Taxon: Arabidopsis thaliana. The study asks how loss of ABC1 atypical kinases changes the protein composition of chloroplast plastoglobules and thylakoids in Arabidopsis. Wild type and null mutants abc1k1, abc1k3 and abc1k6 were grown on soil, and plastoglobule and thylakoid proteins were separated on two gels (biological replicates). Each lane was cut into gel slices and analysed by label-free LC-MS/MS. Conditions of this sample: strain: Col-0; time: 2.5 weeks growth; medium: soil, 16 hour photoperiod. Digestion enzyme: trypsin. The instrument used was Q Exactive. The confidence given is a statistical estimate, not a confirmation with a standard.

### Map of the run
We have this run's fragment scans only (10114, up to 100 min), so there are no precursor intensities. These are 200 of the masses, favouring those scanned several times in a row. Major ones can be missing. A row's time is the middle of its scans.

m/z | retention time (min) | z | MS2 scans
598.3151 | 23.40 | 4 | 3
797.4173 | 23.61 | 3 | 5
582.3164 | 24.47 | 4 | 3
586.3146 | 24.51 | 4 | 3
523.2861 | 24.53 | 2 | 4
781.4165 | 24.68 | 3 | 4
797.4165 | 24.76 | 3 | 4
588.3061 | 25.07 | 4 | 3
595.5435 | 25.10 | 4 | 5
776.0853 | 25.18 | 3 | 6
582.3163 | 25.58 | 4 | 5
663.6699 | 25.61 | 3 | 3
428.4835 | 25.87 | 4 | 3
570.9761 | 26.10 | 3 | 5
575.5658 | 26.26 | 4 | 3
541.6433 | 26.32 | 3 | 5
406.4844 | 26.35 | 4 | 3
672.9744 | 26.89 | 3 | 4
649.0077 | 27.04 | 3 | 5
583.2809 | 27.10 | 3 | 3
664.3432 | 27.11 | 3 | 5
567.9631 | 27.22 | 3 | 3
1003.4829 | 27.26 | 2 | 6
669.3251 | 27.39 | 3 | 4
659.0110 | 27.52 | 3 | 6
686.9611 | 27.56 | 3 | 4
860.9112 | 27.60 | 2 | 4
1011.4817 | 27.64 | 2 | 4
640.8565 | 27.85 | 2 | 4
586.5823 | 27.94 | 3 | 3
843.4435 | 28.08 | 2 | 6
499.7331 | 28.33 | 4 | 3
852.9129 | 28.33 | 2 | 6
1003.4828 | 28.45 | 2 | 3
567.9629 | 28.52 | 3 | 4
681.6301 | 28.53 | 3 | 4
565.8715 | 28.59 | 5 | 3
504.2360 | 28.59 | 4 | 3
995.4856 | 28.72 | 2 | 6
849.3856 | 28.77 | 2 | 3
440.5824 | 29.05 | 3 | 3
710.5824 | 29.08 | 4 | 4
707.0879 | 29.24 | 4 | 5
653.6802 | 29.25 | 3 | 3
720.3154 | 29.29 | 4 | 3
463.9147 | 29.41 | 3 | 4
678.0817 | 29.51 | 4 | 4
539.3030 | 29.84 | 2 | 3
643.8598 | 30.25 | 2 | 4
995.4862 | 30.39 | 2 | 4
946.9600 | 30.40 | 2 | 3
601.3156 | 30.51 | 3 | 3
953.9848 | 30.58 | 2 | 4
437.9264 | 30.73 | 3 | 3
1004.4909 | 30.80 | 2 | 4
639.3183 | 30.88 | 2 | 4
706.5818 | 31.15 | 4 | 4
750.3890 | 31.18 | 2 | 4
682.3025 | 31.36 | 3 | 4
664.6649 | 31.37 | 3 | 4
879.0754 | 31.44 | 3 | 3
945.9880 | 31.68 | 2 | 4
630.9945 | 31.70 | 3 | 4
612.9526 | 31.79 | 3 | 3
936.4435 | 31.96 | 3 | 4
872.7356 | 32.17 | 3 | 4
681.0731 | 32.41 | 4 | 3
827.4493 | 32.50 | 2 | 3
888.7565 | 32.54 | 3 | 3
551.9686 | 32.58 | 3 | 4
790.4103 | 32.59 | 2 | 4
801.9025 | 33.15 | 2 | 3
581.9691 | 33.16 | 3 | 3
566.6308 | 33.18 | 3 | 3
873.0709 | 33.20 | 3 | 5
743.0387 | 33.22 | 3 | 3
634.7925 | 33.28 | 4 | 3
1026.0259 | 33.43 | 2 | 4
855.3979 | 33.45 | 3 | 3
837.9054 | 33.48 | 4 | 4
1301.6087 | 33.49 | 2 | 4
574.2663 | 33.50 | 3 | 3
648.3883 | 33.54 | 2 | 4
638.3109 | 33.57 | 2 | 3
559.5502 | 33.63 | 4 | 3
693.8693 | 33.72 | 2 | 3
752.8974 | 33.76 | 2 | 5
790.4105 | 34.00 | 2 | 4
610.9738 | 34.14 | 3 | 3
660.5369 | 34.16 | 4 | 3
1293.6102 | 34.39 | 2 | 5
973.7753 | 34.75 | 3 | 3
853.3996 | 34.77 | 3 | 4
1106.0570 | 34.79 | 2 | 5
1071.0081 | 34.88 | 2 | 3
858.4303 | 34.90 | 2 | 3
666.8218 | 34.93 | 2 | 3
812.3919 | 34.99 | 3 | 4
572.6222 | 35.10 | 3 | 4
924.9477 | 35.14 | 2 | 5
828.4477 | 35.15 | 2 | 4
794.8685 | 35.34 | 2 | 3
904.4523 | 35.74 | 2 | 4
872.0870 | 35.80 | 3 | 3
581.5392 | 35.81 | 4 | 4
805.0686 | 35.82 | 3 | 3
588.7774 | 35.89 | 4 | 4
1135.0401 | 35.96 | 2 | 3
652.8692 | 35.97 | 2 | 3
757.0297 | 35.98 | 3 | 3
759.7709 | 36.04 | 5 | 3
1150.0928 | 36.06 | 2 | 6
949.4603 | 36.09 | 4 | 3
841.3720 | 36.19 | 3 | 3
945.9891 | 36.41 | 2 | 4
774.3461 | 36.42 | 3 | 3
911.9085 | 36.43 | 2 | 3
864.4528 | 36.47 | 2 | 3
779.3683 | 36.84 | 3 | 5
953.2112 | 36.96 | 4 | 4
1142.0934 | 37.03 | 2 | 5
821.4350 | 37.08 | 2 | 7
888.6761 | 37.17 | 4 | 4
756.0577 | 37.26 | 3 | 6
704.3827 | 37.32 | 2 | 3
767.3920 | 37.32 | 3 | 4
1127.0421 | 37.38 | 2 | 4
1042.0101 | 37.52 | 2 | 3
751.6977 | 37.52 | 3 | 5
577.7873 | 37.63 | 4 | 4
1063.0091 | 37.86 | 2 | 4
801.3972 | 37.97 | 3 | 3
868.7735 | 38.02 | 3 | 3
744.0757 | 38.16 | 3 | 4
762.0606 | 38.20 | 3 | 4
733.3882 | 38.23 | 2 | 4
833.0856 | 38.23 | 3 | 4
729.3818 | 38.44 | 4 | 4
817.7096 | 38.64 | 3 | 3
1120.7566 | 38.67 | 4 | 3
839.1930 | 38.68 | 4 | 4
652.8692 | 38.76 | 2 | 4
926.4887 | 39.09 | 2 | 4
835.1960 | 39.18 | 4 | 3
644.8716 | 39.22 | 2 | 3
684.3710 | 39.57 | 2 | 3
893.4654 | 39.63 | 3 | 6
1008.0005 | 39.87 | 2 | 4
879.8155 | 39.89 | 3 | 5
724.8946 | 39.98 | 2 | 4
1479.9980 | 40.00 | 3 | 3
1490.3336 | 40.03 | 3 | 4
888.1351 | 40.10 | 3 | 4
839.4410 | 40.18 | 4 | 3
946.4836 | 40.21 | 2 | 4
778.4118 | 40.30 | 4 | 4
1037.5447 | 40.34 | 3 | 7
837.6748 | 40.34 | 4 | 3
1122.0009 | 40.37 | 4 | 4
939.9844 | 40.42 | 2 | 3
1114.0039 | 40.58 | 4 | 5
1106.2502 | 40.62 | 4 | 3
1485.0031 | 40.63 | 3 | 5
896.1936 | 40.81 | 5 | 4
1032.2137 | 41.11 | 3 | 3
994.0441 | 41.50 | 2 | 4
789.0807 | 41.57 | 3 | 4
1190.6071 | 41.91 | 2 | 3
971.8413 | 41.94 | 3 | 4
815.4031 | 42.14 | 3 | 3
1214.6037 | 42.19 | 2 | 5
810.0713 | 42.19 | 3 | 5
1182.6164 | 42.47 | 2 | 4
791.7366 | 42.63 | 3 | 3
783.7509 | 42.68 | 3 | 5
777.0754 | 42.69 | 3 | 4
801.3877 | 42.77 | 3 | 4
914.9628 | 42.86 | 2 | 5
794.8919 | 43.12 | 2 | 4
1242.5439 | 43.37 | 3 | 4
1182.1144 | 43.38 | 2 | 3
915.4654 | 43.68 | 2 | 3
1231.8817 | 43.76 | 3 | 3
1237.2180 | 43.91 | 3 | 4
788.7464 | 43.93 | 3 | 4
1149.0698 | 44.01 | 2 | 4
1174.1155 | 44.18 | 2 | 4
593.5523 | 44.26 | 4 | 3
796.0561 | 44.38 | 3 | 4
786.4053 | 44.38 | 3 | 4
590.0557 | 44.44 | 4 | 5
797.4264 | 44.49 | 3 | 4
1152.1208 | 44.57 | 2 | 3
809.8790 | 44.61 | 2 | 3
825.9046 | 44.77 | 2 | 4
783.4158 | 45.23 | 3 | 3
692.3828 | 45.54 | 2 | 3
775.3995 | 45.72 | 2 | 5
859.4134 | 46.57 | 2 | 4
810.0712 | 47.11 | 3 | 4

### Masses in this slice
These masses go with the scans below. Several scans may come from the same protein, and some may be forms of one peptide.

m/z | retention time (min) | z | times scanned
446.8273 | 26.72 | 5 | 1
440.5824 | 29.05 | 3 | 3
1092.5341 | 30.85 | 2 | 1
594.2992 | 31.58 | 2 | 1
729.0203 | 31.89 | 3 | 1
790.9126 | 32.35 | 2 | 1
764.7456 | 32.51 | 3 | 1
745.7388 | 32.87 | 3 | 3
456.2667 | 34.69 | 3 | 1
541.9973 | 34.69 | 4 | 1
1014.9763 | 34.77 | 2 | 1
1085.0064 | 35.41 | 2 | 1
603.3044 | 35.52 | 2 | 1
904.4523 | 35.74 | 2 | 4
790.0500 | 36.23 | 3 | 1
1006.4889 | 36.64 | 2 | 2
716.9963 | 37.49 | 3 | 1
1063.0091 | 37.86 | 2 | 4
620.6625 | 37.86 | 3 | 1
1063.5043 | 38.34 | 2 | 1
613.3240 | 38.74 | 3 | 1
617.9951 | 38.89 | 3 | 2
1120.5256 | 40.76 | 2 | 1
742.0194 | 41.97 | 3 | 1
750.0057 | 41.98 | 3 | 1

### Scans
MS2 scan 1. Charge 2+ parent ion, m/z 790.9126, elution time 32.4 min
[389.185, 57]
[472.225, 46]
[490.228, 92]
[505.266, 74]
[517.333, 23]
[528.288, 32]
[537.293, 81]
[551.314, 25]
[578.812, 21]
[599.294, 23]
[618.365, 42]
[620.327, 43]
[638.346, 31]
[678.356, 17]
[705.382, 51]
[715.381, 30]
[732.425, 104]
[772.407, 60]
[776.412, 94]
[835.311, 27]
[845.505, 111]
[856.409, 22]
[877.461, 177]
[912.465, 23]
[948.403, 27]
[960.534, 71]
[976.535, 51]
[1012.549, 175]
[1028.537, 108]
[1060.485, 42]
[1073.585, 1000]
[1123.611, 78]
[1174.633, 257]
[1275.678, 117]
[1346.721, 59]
Peaks accounted for: b4-H2O (389.185), b5-H2O (490.228), y5 (505.266), y11-H2O++ (528.288), y11++ (537.293), y12-H2O++ (578.812), y13++ (638.346), y7 (705.382), y8 (776.412), y9 (877.461), y10 (976.535), y11 (1073.585), y12 (1174.633), y13 (1275.678), y14 (1346.721)
Likeliest peptide: SFATTPVTASISVGDK, probability 99%
Source protein: Peroxiredoxin-2E, chloroplastic (PRXIIE, Q949U7)

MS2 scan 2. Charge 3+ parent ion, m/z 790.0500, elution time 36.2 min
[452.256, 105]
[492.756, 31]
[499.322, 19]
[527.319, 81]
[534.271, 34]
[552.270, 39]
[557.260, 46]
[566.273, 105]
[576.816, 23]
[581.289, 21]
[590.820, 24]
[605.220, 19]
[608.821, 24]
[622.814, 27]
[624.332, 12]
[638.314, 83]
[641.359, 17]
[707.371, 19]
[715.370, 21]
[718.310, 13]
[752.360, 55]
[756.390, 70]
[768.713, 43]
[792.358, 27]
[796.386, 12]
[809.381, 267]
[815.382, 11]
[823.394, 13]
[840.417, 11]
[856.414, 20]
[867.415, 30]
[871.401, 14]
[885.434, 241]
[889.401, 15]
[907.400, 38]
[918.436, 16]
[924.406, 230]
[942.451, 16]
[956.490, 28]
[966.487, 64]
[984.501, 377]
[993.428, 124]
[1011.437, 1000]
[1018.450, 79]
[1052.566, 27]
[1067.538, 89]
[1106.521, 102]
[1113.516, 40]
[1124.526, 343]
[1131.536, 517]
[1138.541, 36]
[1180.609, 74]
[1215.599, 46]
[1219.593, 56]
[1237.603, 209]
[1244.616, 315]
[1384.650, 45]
Peaks accounted for: y4 (452.256), b9++ (492.756), a5 (499.322), b5 (527.319), b10-H2O++ (557.260), b10++ (566.273), y5 (581.289), b11++ (622.814), b6-NH3 (624.332), y6 (638.314), b6 (641.359), y7 (752.360), b7 (756.390), p-CH4SO+++ (768.713), y8-NH3 (792.358), y8 (809.381), b8-H2O (867.415), b8 (885.434), y9 (924.406), b9-H2O (966.487), b9 (984.501), y10-H2O (993.428), y10 (1011.437), b10-CH4SO (1067.538), y11-H2O (1106.521), b10-H2O (1113.516), y11 (1124.526), b10 (1131.536), y12-H2O (1219.593), y12 (1237.603), b11 (1244.616), y13 (1384.650)
Likeliest peptide: KDLGINDEVM[+15.9949]LLSDGNGEFTGK, probability 99%
Source protein: Peroxiredoxin-2E, chloroplastic (PRXIIE, Q949U7)

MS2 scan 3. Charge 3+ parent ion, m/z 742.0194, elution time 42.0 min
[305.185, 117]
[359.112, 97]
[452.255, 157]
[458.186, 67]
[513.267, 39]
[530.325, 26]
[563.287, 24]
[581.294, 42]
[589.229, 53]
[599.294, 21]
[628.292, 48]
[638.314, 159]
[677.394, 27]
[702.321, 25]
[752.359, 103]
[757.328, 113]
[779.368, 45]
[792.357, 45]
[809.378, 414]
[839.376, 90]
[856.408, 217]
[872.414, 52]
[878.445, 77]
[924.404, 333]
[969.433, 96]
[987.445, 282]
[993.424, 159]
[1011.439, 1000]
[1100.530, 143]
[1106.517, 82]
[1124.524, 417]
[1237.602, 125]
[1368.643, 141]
Compared with scan 2, the neutral mass is about 144.09 Da lighter. Shared peaks include scan 2's y5, y6, y7, y8, y9, y10, y11 and y12. Moved by the same mass: that scan's b10 to 987.445 (b9 here), b11 to 1100.530 (b10 here).
Peaks accounted for: y3 (305.185), y4 (452.255), internal NDEV (458.186), b5 (513.267), y5-H2O (563.287), y5 (581.294), b6 (628.292), y6 (638.314), y7 (752.359), b7 (757.328), y8-NH3 (792.357), y8 (809.378), b8-NH3 (839.376), b8 (856.408), y9 (924.404), b9-H2O (969.433), b9 (987.445), y10-H2O (993.424), y10 (1011.439), b10 (1100.530), y11-H2O (1106.517), y11 (1124.524), y12 (1237.602), y13 (1368.643)
Likeliest peptide: DLGINDEVMLLSDGNGEFTGK, probability 99%
Source protein: Peroxiredoxin-2E, chloroplastic (PRXIIE, Q949U7)

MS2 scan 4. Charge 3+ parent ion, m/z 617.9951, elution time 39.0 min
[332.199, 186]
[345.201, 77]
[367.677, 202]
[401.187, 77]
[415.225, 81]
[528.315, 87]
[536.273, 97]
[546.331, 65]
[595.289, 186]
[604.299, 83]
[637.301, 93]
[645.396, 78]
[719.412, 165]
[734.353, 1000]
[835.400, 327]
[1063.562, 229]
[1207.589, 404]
Peaks accounted for: internal LFA (332.199), y6++ (367.677), b5-H2O (528.315), b5 (546.331), y11-H2O++ (595.289), y11++ (604.299), y5 (637.301), b6 (645.396), y6 (734.353), y7 (835.400), y11 (1207.589)
Likeliest peptide: TILFAVPGAFTPTC[+71.0371]SQK, probability 35%
Source protein: Peroxiredoxin-2E, chloroplastic (PRXIIE, Q949U7), if the peptide is right

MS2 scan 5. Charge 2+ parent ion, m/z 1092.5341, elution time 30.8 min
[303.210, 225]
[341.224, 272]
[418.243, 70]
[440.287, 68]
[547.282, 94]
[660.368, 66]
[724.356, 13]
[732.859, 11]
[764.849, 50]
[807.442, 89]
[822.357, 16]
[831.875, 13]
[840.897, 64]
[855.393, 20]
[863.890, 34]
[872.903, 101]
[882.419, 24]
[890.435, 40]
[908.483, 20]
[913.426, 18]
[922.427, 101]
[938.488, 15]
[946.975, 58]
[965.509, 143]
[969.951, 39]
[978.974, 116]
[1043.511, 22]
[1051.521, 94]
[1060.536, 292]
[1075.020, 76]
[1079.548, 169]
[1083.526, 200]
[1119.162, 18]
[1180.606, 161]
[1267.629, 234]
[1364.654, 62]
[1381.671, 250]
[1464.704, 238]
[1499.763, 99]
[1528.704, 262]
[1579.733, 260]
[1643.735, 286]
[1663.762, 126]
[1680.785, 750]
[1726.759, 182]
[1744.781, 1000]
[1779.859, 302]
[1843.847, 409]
Peaks accounted for: y2 (303.210), b3 (341.224), y3 (418.243), b4 (440.287), y4 (547.282), y5 (660.368), y13-CH4SO++ (732.859), y13++ (764.849), y6 (807.442), y15-CH4SO++ (840.897), y15-H2O++ (863.890), y15++ (872.903), y16-CH4SO++ (890.435), y7 (908.483), y16-H2O++ (913.426), y16++ (922.427), y17-CH4SO++ (946.975), y8 (965.509), y17-H2O++ (969.951), y17++ (978.974), p-CH4SO++ (1060.536), y9 (1079.548), p-H2O++ (1083.526), y10 (1180.606), y11 (1267.629), y12-NH3 (1364.654), y12 (1381.671), y13-CH4SO (1464.704), y13 (1528.704), y14-CH4SO (1579.733), y14 (1643.735), y15-CH4SO (1680.785), y15-H2O (1726.759), y15 (1744.781), y16-CH4SO (1779.859), y16 (1843.847)
Likeliest peptide: NLLVTDM[+15.9949]NSTNGTFIEDKR, probability 99%
Source protein: hypothetical protein (AT9943_LOCUS7317, A0A7G2EBX1)

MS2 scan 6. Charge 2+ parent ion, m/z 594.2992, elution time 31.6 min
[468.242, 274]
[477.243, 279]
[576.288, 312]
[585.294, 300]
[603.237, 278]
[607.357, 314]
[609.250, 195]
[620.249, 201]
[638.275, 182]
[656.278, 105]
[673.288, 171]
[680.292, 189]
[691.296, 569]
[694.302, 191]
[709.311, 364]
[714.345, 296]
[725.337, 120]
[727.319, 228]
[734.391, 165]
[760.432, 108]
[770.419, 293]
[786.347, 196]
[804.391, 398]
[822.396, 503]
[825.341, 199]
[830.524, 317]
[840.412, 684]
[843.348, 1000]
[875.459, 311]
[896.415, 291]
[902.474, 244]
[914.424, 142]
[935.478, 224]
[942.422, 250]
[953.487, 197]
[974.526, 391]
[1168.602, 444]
Peaks accounted for: y9-H2O++ (468.242), y9++ (477.243), p-H2O++ (585.294), y6-H2O (638.275), y6 (656.278), y7-H2O (709.311), y7 (727.319), y8-H2O (822.396), b8-H2O (825.341), y8 (840.412), b8 (843.348), a9 (914.424), y9-H2O (935.478), b9 (942.422), y9 (953.487)
Likeliest peptide: YAILADDGVVK with an aluminium ion in place of three protons (+23.958 Da); the site is not settled, probability 90%
Source protein: Peroxiredoxin-2E, chloroplastic (PRXIIE, Q949U7)

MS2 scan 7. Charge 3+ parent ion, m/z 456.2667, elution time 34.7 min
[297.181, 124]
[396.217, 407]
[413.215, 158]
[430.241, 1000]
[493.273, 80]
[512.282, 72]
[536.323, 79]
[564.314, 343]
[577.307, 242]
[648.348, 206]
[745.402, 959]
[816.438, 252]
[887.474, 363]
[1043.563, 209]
Peaks accounted for: y4-NH3 (413.215), y4 (430.241), internal PGVAAP (493.273), y5 (577.307), y6 (648.348), y7 (745.402), y8 (816.438), y9 (887.474), y11 (1043.563)
Likeliest peptide: LIPGVAAPAFPGTR, probability 99%
Source protein: hypothetical protein (AT9943_LOCUS7317, A0A7G2EBX1)

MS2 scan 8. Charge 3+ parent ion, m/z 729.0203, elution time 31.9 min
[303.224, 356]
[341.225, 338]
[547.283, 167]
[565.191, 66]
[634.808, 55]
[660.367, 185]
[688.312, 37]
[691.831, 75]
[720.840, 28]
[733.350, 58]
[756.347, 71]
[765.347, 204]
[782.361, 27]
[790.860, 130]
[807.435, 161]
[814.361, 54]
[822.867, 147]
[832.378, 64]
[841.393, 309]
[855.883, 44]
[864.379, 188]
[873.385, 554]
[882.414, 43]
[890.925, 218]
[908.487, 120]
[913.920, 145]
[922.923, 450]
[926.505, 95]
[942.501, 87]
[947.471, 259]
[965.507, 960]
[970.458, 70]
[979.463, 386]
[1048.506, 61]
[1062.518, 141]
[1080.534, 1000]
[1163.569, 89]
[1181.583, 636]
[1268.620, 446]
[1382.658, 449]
Against scan 5, the neutral mass is about 0.99 Da heavier. The peaks in common include scan 5's b3, y4, y5, y6, y7 and y8. Moved by the same mass, divided by the ion's charge: scan 5's y9 to 1080.534, y10 to 1181.583, y11 to 1268.620, y12 to 1382.658, y13++ to 765.347.
Peaks accounted for: b3 (341.225), y4 (547.283), y11++ (634.808), y5 (660.367), y12++ (691.831), y13-CH4SO++ (733.350), y13-H2O++ (756.347), y13++ (765.347), y14-CH4SO++ (790.860), y6 (807.435), y14-NH3++ (814.361), y14++ (822.867), y15-CH4SO++ (841.393), y15-H2O++ (864.379), y15++ (873.385), y16-CH4SO++ (890.925), y7 (908.487), y16-H2O++ (913.920), y16++ (922.923), y17-CH4SO++ (947.471), y8 (965.507), y17-H2O++ (970.458), y17++ (979.463), y9-H2O (1062.518), y9 (1080.534), y10-H2O (1163.569), y10 (1181.583), y11 (1268.620), y12 (1382.658)
Likeliest peptide: NLLVTDM[+15.9949]NSTN[+0.9840]GTFIEDKR, probability 99%
Source protein: hypothetical protein (AT9943_LOCUS7317, A0A7G2EBX1)

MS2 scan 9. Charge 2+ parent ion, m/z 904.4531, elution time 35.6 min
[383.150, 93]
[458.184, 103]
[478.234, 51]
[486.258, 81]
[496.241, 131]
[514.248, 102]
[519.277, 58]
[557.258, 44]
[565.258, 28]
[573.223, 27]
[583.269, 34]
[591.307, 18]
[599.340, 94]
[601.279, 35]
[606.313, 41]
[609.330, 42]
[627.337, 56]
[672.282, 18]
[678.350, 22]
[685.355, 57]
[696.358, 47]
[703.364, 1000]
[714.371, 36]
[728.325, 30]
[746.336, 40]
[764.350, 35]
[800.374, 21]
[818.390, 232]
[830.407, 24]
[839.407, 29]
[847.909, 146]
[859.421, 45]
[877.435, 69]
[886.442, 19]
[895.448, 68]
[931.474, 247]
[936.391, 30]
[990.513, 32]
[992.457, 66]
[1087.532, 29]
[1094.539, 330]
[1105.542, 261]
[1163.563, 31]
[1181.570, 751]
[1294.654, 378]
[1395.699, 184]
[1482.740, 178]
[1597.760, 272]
Peaks accounted for: a5 (486.258), b5-H2O (496.241), b5 (514.248), y5 (519.277), internal PSTGDV (557.258), a6 (599.340), y6 (606.313), b6-H2O (609.330), b6 (627.337), y7-H2O (685.355), b7-H2O (696.358), y7 (703.364), b7 (714.371), y8-H2O (800.374), y8 (818.390), y16-NH3++ (839.407), y16++ (847.909), b8-H2O (859.421), b8 (877.435), p-H2O++ (895.448), y9 (931.474), b9 (990.513), b10-H2O (1087.532), y10 (1094.539), b10 (1105.542), y11-H2O (1163.563), y11 (1181.570), y12 (1294.654), y13 (1395.699), y14 (1482.740), y15 (1597.760)
Likeliest peptide: LPDSTLSYLDPSTGDVK, probability 99%
Source protein: Peroxiredoxin-2E, chloroplastic (PRXIIE, Q949U7)

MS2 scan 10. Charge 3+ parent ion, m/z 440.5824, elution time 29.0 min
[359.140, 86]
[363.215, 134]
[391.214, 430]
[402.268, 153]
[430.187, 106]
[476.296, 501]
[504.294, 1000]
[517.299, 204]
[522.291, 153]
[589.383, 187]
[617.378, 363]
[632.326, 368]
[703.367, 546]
Peaks accounted for: a3 (363.215), b3 (391.214), y4 (402.268), a4 (476.296), b4 (504.294), y5 (517.299), a5 (589.383), b5 (617.378), y6 (632.326), y7 (703.367)
Likeliest peptide: RYAILADDGVVK, probability 99%
Source protein: Peroxiredoxin-2E, chloroplastic (PRXIIE, Q949U7)

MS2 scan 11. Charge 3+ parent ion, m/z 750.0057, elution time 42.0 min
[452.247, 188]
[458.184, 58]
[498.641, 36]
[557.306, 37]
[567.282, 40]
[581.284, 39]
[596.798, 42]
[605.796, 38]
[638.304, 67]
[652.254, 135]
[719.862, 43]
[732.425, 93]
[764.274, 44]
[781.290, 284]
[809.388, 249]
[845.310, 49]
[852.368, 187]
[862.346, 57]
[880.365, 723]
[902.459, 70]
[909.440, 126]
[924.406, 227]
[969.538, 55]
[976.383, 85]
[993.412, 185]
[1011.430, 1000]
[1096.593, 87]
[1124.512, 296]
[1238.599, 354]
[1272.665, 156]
Against scan 3, the neutral mass is about 23.96 Da heavier. The peaks in common include scan 3's y4, y5, y6, y8, y9, y10 and y11. Shifted by that mass: scan 3's b6 to 652.254, b7 to 781.290, b8 to 880.365.
Peaks accounted for: y4 (452.247), internal NDEV (458.184), y5 (581.284), y6 (638.304), b6 (652.254), b7-NH3 (764.274), b7 (781.290), y8 (809.388), a8 (852.368), b8-H2O (862.346), b8 (880.365), y9 (924.406), b9-H2O (993.412), y10 (1011.430), y11 (1124.512)
Likeliest peptide: DLGINDEVMLLSDGNGEFTGK and an aluminium ion in place of three protons (+23.958 Da), position not fixed by the fragments, probability 90%
Source protein: Peroxiredoxin-2E, chloroplastic (PRXIIE, Q949U7)

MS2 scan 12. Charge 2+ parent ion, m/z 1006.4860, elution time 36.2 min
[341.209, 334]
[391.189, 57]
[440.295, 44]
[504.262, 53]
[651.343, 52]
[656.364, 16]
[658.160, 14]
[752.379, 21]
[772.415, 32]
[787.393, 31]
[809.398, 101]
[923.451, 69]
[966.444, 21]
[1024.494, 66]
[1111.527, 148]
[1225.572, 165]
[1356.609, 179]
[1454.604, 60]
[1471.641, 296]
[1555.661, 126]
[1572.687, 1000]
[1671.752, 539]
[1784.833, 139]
Relative to scan 5, the neutral mass is about 172.10 Da lighter. Recurring here: scan 5's b4. Shifted by that mass: that scan's y13 to 1356.609 (y12 here), y14 to 1471.641 (y13 here), y15 to 1572.687 (y14 here), y16 to 1671.752 (y15 here).
Peaks accounted for: y3 (391.189), b4 (440.295), y4 (504.262), y5 (651.343), b6 (656.364), y6 (752.379), b7 (787.393), y7 (809.398), y8 (923.451), y9 (1024.494), y10 (1111.527), y11 (1225.572), y12 (1356.609), y13-NH3 (1454.604), y13 (1471.641), y14-NH3 (1555.661), y14 (1572.687), y15 (1671.752), y16 (1784.833)
Likeliest peptide: NLLVTDMNSTNGTFIEDK, probability 99%
Source protein: hypothetical protein (AT9943_LOCUS7317, A0A7G2EBX1)

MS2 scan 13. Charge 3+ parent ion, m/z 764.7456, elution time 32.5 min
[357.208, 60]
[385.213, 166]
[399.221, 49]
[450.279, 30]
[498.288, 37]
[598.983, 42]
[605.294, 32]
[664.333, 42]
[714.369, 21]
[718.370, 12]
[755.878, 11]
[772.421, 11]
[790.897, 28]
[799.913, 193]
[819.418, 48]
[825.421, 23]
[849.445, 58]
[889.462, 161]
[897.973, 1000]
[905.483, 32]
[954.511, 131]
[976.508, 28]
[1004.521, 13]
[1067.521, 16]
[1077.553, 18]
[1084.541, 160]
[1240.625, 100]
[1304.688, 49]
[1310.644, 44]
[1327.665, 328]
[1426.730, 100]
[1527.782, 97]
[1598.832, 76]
Peaks accounted for: b4 (385.213), b5 (498.288), y5 (605.294), y12++ (664.333), y6 (718.370), y14-NH3++ (755.878), y15-H2O++ (790.897), y15++ (799.913), y7 (819.418), y16++ (849.445), y17-NH3++ (889.462), y17++ (897.973), y18++ (954.511), y9-NH3 (1067.521), y9 (1084.541), y11 (1240.625), y12-NH3 (1310.644), y12 (1327.665), y13 (1426.730), y14 (1527.782), y15 (1598.832)
Likeliest peptide: ADVVIPVATVSGVH[+57.0215]ATINTNEK, probability 75%
Source protein: hypothetical protein (AT9943_LOCUS7317, A0A7G2EBX1), if the peptide is right

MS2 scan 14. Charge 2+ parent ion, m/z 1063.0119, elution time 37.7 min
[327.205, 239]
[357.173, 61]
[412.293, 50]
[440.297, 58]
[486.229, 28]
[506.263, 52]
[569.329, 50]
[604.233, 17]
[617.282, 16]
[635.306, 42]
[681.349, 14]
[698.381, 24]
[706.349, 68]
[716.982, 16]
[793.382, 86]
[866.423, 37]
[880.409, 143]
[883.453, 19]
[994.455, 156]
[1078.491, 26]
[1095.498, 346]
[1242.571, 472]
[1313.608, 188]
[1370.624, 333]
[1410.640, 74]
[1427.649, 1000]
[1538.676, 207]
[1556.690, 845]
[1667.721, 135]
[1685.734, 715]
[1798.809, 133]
Peaks accounted for: b3 (327.205), y4 (506.263), b5 (569.329), y5 (635.306), b6-NH3 (681.349), b6 (698.381), y6 (706.349), y7 (793.382), b9-NH3 (866.423), y8 (880.409), b9 (883.453), y9 (994.455), y10 (1095.498), y11 (1242.571), y12 (1313.608), y13 (1370.624), y14-NH3 (1410.640), y14 (1427.649), y15-H2O (1538.676), y15 (1556.690), y16-H2O (1667.721), y16 (1685.734), y17 (1798.809)
Likeliest peptide: VLNLEEGGAFTNSSAEDMLK, probability 99%
Source protein: Peroxiredoxin-2E, chloroplastic (PRXIIE, Q949U7)

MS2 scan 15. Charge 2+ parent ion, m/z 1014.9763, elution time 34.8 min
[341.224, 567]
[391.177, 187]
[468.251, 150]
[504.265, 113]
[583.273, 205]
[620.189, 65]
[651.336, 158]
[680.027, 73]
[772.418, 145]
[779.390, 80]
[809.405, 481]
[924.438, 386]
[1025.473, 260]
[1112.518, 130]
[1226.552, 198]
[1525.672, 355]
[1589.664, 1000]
Against scan 8, the neutral mass is about 156.10 Da lighter. The peaks in common include scan 8's b3. Moved by the same mass: scan 8's y4 to 391.177 (y3 here), y5 to 504.265 (y4 here), y6 to 651.336 (y5 here), y8 to 809.405 (y7 here), y9 to 924.438 (y8 here).
Peaks accounted for: b3 (341.224), y3 (391.177), y4 (504.265), y5 (651.336), y7 (809.405), y8 (924.438), y9 (1025.473), y10 (1112.518), y11 (1226.552), b14 (1525.672), y14 (1589.664)
Likeliest peptide: NLLVTDM[+15.9949]NSTN[+0.9840]GTFIEDK, probability 99%
Source protein: hypothetical protein (AT9943_LOCUS7317, A0A7G2EBX1)

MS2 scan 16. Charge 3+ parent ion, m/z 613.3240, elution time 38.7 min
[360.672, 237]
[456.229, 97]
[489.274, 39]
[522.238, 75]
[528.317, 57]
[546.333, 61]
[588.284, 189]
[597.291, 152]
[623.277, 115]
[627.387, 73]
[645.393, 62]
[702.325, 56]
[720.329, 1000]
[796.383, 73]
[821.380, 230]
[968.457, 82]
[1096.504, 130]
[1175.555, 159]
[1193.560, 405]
Peaks accounted for: y6++ (360.672), y4 (522.238), b5-H2O (528.317), b5 (546.333), y11-H2O++ (588.284), y11++ (597.291), y5 (623.277), b6-H2O (627.387), b6 (645.393), y6-H2O (702.325), y6 (720.329), y7 (821.380), y8 (968.457), y10 (1096.504), y11-H2O (1175.555), y11 (1193.560)
Likeliest peptide: TILFAVPGAFTPTC[+57.0215]SQK, probability 99%
Source protein: Peroxiredoxin-2E, chloroplastic (PRXIIE, Q949U7)

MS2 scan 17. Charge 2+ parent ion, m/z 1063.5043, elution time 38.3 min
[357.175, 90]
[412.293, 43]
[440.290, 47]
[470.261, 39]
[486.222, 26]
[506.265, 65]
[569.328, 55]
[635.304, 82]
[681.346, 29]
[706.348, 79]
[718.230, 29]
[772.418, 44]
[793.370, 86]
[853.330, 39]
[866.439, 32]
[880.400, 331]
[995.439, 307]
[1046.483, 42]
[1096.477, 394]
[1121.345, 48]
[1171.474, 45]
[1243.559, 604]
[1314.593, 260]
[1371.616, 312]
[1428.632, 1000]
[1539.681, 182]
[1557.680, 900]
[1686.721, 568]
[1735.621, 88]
Against scan 14, the neutral mass is about 0.98 Da heavier. The peaks in common include scan 14's b5, y4, y5, y6, y7 and y8. Shifted by that mass: scan 14's y9 to 995.439, y10 to 1096.477, y11 to 1243.559, y12 to 1314.593, y13 to 1371.616.
Peaks accounted for: internal NLE (357.175), a4 (412.293), b4 (440.290), internal LNLE (470.261), internal NLEE (486.222), y4 (506.265), b5 (569.328), y5 (635.304), b6-NH3 (681.346), y6 (706.348), y7 (793.370), b9-NH3 (866.439), y8 (880.400), y9 (995.439), y10 (1096.477), y11 (1243.559), y12 (1314.593), y13 (1371.616), y14 (1428.632), y15-H2O (1539.681), y15 (1557.680), y16 (1686.721)
Likeliest peptide: VLNLEEGGAFTN[+0.9840]SSAEDMLK, probability 99%
Source protein: Peroxiredoxin-2E, chloroplastic (PRXIIE, Q949U7)

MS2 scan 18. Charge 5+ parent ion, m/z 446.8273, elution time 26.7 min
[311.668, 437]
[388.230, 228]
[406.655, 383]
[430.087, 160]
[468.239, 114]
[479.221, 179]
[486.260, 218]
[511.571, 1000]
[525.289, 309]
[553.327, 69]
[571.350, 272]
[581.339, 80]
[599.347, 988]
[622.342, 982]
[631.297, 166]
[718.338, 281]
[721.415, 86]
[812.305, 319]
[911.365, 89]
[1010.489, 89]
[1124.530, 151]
Peaks accounted for: nothing assigned
Likeliest peptide: unidentified

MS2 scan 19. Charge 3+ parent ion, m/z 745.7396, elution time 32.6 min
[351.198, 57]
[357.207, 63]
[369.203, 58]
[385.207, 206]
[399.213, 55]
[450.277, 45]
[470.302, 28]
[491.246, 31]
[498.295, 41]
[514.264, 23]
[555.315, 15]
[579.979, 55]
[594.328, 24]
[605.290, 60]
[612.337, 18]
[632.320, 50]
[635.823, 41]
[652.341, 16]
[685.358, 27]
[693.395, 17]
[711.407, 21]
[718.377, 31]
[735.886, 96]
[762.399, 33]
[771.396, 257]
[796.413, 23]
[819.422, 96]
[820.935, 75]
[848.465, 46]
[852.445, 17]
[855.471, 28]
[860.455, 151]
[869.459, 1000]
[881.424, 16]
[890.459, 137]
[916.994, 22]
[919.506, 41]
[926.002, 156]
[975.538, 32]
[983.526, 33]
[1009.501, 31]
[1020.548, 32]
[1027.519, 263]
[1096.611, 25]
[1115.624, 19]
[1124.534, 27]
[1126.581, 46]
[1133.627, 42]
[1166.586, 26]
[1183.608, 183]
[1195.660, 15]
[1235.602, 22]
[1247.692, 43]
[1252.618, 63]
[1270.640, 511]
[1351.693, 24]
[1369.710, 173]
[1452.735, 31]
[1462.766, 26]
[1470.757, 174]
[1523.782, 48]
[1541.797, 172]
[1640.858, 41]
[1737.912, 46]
Peaks accounted for: b4 (385.207), y4 (491.246), b5 (498.295), y9++ (514.264), internal PVATVS (555.315), y5 (605.290), y12++ (635.823), y13++ (685.358), y6 (718.377), y14++ (735.886), y15-H2O++ (762.399), y15++ (771.396), y7 (819.422), y16++ (820.935), y17-H2O++ (860.455), y17++ (869.459), y8 (890.459), y18-H2O++ (916.994), y18++ (926.002), y19++ (975.538), y9-H2O (1009.501), y9 (1027.519), y10 (1126.581), y11-NH3 (1166.586), y11 (1183.608), y12 (1270.640), y13-H2O (1351.693), y13 (1369.710), y14-H2O (1452.735), y14 (1470.757), y15-H2O (1523.782), y15 (1541.797), y16 (1640.858), y17 (1737.912)
Likeliest peptide: ADVVIPVATVSGVHATINTNEK, probability 99%
Source protein: hypothetical protein (AT9943_LOCUS7317, A0A7G2EBX1)

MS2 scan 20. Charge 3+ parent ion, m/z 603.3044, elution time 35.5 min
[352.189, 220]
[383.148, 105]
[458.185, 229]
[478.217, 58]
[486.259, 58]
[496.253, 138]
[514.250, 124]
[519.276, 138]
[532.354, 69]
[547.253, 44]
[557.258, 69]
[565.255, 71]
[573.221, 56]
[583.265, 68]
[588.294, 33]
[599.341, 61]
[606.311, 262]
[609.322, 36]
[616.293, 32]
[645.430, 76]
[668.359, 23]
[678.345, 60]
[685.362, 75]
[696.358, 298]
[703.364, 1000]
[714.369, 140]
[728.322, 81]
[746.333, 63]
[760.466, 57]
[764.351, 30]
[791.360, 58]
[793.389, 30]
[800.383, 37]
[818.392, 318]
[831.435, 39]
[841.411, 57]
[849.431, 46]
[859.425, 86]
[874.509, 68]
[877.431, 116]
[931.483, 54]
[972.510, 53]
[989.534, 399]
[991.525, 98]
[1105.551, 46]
Same neutral mass as scan 9, at another charge and at about the same time. Shared peaks include scan 9's b7, b8, b10, y5, y6, y7, y8 and y9.
Peaks accounted for: y7++ (352.189), a5 (486.259), b5 (514.250), y5 (519.276), internal PSTGDV (557.258), y6-H2O (588.294), y6 (606.311), b6-H2O (609.322), y7-H2O (685.362), b7-H2O (696.358), y7 (703.364), b7 (714.369), y8-H2O (800.383), y8 (818.392), b8-H2O (859.425), b8 (877.431), y9 (931.483), b9-H2O (972.510), b10 (1105.551)
Likeliest peptide: LPDSTLSYLDPSTGDVK, probability 90%
Source protein: Peroxiredoxin-2E, chloroplastic (PRXIIE, Q949U7)

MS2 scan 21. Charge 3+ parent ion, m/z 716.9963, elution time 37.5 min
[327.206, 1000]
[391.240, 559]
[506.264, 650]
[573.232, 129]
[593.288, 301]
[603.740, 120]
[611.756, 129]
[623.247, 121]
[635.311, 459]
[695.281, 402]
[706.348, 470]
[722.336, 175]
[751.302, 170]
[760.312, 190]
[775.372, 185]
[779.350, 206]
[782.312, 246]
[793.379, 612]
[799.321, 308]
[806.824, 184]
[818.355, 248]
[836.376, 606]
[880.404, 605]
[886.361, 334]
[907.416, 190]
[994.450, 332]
Compared with scan 14, this peptide measures about 23.96 Da heavier. Shared peaks include that scan's b3, y4, y5, y6, y7, y8 and y9. Shifted by that mass: scan 14's b5 to 593.288, b6 to 722.336, b9 to 907.416.
Peaks accounted for: b3 (327.206), y3 (391.240), y4 (506.264), b5 (593.288), y5 (635.311), y6 (706.348), b6 (722.336), y7-H2O (775.372), b7 (779.350), y7 (793.379), b8-H2O (818.355), b8 (836.376), y8 (880.404), b9 (907.416), y9 (994.450)
Likeliest peptide: VLNLEEGGAFTNSSAEDMLK with an aluminium ion in place of three protons (+23.958 Da); the site is not settled, probability 90%
Source protein: Peroxiredoxin-2E, chloroplastic (PRXIIE, Q949U7)

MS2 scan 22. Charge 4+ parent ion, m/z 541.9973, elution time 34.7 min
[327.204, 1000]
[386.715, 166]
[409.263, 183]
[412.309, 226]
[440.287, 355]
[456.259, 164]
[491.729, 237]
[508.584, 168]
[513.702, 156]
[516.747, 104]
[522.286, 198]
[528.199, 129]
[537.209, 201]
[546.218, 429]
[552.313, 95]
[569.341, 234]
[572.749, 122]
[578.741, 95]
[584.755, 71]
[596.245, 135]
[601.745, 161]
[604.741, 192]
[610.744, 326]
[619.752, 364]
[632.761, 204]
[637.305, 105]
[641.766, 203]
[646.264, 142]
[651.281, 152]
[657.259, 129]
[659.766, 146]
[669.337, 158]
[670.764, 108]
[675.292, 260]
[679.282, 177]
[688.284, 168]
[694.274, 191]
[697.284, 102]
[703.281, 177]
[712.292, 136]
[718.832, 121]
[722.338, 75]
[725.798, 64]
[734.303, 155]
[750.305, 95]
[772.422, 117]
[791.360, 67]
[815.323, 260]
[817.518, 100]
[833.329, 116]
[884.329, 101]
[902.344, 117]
Peaks accounted for: b3 (327.204), b4 (440.287), y4 (546.218), y11-H2O++ (632.761), y11++ (641.766), y13-NH3++ (697.284), y14-NH3++ (725.798), y14++ (734.303), y7-H2O (815.323), y7 (833.329), y8-H2O (902.344)
Likeliest peptide: VLNLEEGGAFTNSSAEDM[+15.9949]LK plus an aluminium ion in place of three protons (+23.958 Da), site not determined, probability 40%
Source protein: Peroxiredoxin-2E, chloroplastic (PRXIIE, Q949U7), if the peptide is right

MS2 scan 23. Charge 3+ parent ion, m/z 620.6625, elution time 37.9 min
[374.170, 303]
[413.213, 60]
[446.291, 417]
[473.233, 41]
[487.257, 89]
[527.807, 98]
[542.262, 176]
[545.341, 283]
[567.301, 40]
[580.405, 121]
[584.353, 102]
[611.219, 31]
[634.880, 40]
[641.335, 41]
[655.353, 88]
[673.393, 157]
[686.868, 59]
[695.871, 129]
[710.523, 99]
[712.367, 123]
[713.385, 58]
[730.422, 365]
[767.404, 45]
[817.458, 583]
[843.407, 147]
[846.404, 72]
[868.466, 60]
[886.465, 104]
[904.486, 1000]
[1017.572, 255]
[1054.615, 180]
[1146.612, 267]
Peaks accounted for: internal PFE (374.170), internal PFEI (487.257), internal PAPFE (542.262), y5 (545.341), b6 (567.301), y6 (673.393), y13-H2O++ (686.868), y13++ (695.871), y7 (730.422), y8 (817.458), b8 (843.407), y9 (904.486), y10 (1017.572), y11 (1146.612)
Likeliest peptide: VAMPAPFEISSGQVTIGR, probability 99%
Source protein: hypothetical protein (AT9943_LOCUS7317, A0A7G2EBX1)

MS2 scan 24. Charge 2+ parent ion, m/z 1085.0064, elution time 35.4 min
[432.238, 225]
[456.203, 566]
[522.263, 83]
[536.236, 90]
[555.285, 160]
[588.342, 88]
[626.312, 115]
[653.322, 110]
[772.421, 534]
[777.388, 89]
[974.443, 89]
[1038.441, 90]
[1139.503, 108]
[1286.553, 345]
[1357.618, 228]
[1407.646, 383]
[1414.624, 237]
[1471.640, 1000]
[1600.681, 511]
Peaks accounted for: y4 (522.263), y9-CH4SO (974.443), y9 (1038.441), y10 (1139.503), y11 (1286.553), y12 (1357.618), y14-CH4SO (1407.646), y13 (1414.624), y14 (1471.640), y15 (1600.681)
Likeliest peptide: VLNLEEGGAFTNS[+27.9949]SAEDM[+15.9949]LK, probability 20%; or VLNLEEGGAFTNSS[+27.9949]AEDM[+15.9949]LK, probability 20%
The doubt is over which residue is modified.
Source protein: Peroxiredoxin-2E, chloroplastic (PRXIIE, Q949U7), if the peptide is right

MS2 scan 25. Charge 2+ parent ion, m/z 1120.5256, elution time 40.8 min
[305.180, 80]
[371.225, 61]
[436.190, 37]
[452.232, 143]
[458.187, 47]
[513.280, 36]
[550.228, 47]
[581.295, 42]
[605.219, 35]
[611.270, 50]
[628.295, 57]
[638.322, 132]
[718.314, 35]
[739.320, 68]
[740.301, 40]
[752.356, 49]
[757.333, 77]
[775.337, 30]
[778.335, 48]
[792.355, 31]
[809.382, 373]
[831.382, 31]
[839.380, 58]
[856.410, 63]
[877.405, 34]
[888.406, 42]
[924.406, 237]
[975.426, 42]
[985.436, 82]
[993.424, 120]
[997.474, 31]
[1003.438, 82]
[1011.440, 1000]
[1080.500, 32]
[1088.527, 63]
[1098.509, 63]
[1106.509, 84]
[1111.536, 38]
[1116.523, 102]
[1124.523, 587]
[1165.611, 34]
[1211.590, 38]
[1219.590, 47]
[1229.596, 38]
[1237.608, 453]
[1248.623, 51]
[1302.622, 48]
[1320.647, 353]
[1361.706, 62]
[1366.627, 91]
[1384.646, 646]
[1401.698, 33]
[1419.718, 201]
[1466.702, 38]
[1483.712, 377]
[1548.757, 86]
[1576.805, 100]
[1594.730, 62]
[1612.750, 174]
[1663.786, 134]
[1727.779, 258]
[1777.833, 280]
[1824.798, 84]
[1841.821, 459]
Relative to scan 3, the neutral mass is about 16.00 Da heavier. Recurring here: scan 3's y5, y6, y7, y8, y9, y10, y11 and y12. Shifted by that mass: that scan's b9 to 1003.438, b10 to 1116.523, y13 to 1384.646.
Peaks accounted for: y3 (305.180), internal NDEV (458.187), y5 (581.295), b6-NH3 (611.270), b6 (628.295), y6 (638.322), b7-H2O (739.320), b7-NH3 (740.301), y7 (752.356), b7 (757.333), y8-NH3 (792.355), y8 (809.382), b8-NH3 (839.380), b8 (856.410), y9 (924.406), b9-H2O (985.436), y10-H2O (993.424), y19-H2O++ (997.474), b9 (1003.438), y10 (1011.440), a10 (1088.527), b10-H2O (1098.509), y11-H2O (1106.509), b10 (1116.523), y11 (1124.523), b11-CH4SO (1165.611), b11-H2O (1211.590), y12-H2O (1219.590), b11 (1229.596), y12 (1237.608), y13-CH4SO (1320.647), y13-H2O (1366.627), y13 (1384.646), y14-CH4SO (1419.718), y14 (1483.712), y15-CH4SO (1548.757), y15-H2O (1594.730), y15 (1612.750), y16-CH4SO (1663.786), y16 (1727.779), y17-CH4SO (1777.833), y17-NH3 (1824.798), y17 (1841.821)
Likeliest peptide: DLGINDEVM[+15.9949]LLSDGNGEFTGK, probability 99%
Source protein: Peroxiredoxin-2E, chloroplastic (PRXIIE, Q949U7)

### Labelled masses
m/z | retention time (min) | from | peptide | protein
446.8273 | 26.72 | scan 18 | unknown | -
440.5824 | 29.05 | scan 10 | RYAILADDGVVK | PRXIIE
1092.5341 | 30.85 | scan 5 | NLLVTDM[+15.9949]NSTNGTFIEDKR | hypothetical protein (A0A7G2EBX1)
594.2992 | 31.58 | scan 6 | YAILADDGVVK with an aluminium ion in place of three protons (+23.958 Da); the site is not settled | PRXIIE
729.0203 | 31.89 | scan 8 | NLLVTDM[+15.9949]NSTN[+0.9840]GTFIEDKR | hypothetical protein (A0A7G2EBX1)
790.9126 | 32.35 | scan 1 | SFATTPVTASISVGDK | PRXIIE
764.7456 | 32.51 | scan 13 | ADVVIPVATVSGVH[+57.0215]ATINTNEK (uncertain) | hypothetical protein (A0A7G2EBX1), if the peptide is right
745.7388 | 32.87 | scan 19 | ADVVIPVATVSGVHATINTNEK | hypothetical protein (A0A7G2EBX1)
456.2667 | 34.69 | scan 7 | LIPGVAAPAFPGTR | hypothetical protein (A0A7G2EBX1)
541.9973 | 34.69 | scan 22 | VLNLEEGGAFTNSSAEDM[+15.9949]LK and an aluminium ion in place of three protons (+23.958 Da), position not fixed by the fragments (only a guess) | PRXIIE, if the peptide is right
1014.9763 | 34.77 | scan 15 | NLLVTDM[+15.9949]NSTN[+0.9840]GTFIEDK | hypothetical protein (A0A7G2EBX1)
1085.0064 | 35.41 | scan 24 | VLNLEEGGAFTNS[+27.9949]SAEDM[+15.9949]LK (only a guess) | PRXIIE, if the peptide is right
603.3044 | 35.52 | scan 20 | LPDSTLSYLDPSTGDVK | PRXIIE
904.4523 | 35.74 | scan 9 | LPDSTLSYLDPSTGDVK | PRXIIE
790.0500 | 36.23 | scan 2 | KDLGINDEVM[+15.9949]LLSDGNGEFTGK | PRXIIE
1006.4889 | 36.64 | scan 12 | NLLVTDMNSTNGTFIEDK | hypothetical protein (A0A7G2EBX1)
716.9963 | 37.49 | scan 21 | VLNLEEGGAFTNSSAEDMLK with an aluminium ion in place of three protons (+23.958 Da) (unlocalised) | PRXIIE
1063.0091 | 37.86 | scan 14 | VLNLEEGGAFTNSSAEDMLK | PRXIIE
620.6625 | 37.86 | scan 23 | VAMPAPFEISSGQVTIGR | hypothetical protein (A0A7G2EBX1)
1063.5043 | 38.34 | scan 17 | VLNLEEGGAFTN[+0.9840]SSAEDMLK | PRXIIE
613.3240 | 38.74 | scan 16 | TILFAVPGAFTPTC[+57.0215]SQK | PRXIIE
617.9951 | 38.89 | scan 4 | TILFAVPGAFTPTC[+71.0371]SQK (only a guess) | PRXIIE, if the peptide is right
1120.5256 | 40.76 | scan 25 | DLGINDEVM[+15.9949]LLSDGNGEFTGK | PRXIIE
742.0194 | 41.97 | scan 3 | DLGINDEVMLLSDGNGEFTGK | PRXIIE
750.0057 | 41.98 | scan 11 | DLGINDEVMLLSDGNGEFTGK + an aluminium ion in place of three protons (+23.958 Da) (site open) | PRXIIE

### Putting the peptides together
- Scans 1, 2, 3, 6, 9, 10, 11, 14, 16, 17, 20, 21 and 25: 8 peptides of Peroxiredoxin-2E, chloroplastic (PRXIIE, Q949U7). These scans cover residues 63-95, 108-124, 160-181 and 201-232 of its 234 residues. Scans 4, 22 and 24 may belong here too.
- Scans 5, 7, 8, 12, 15, 19 and 23: 5 peptides of hypothetical protein (AT9943_LOCUS7317, A0A7G2EBX1). These scans cover residues 735-752 and 757-811 of its 840 residues. Scan 13 may belong here too.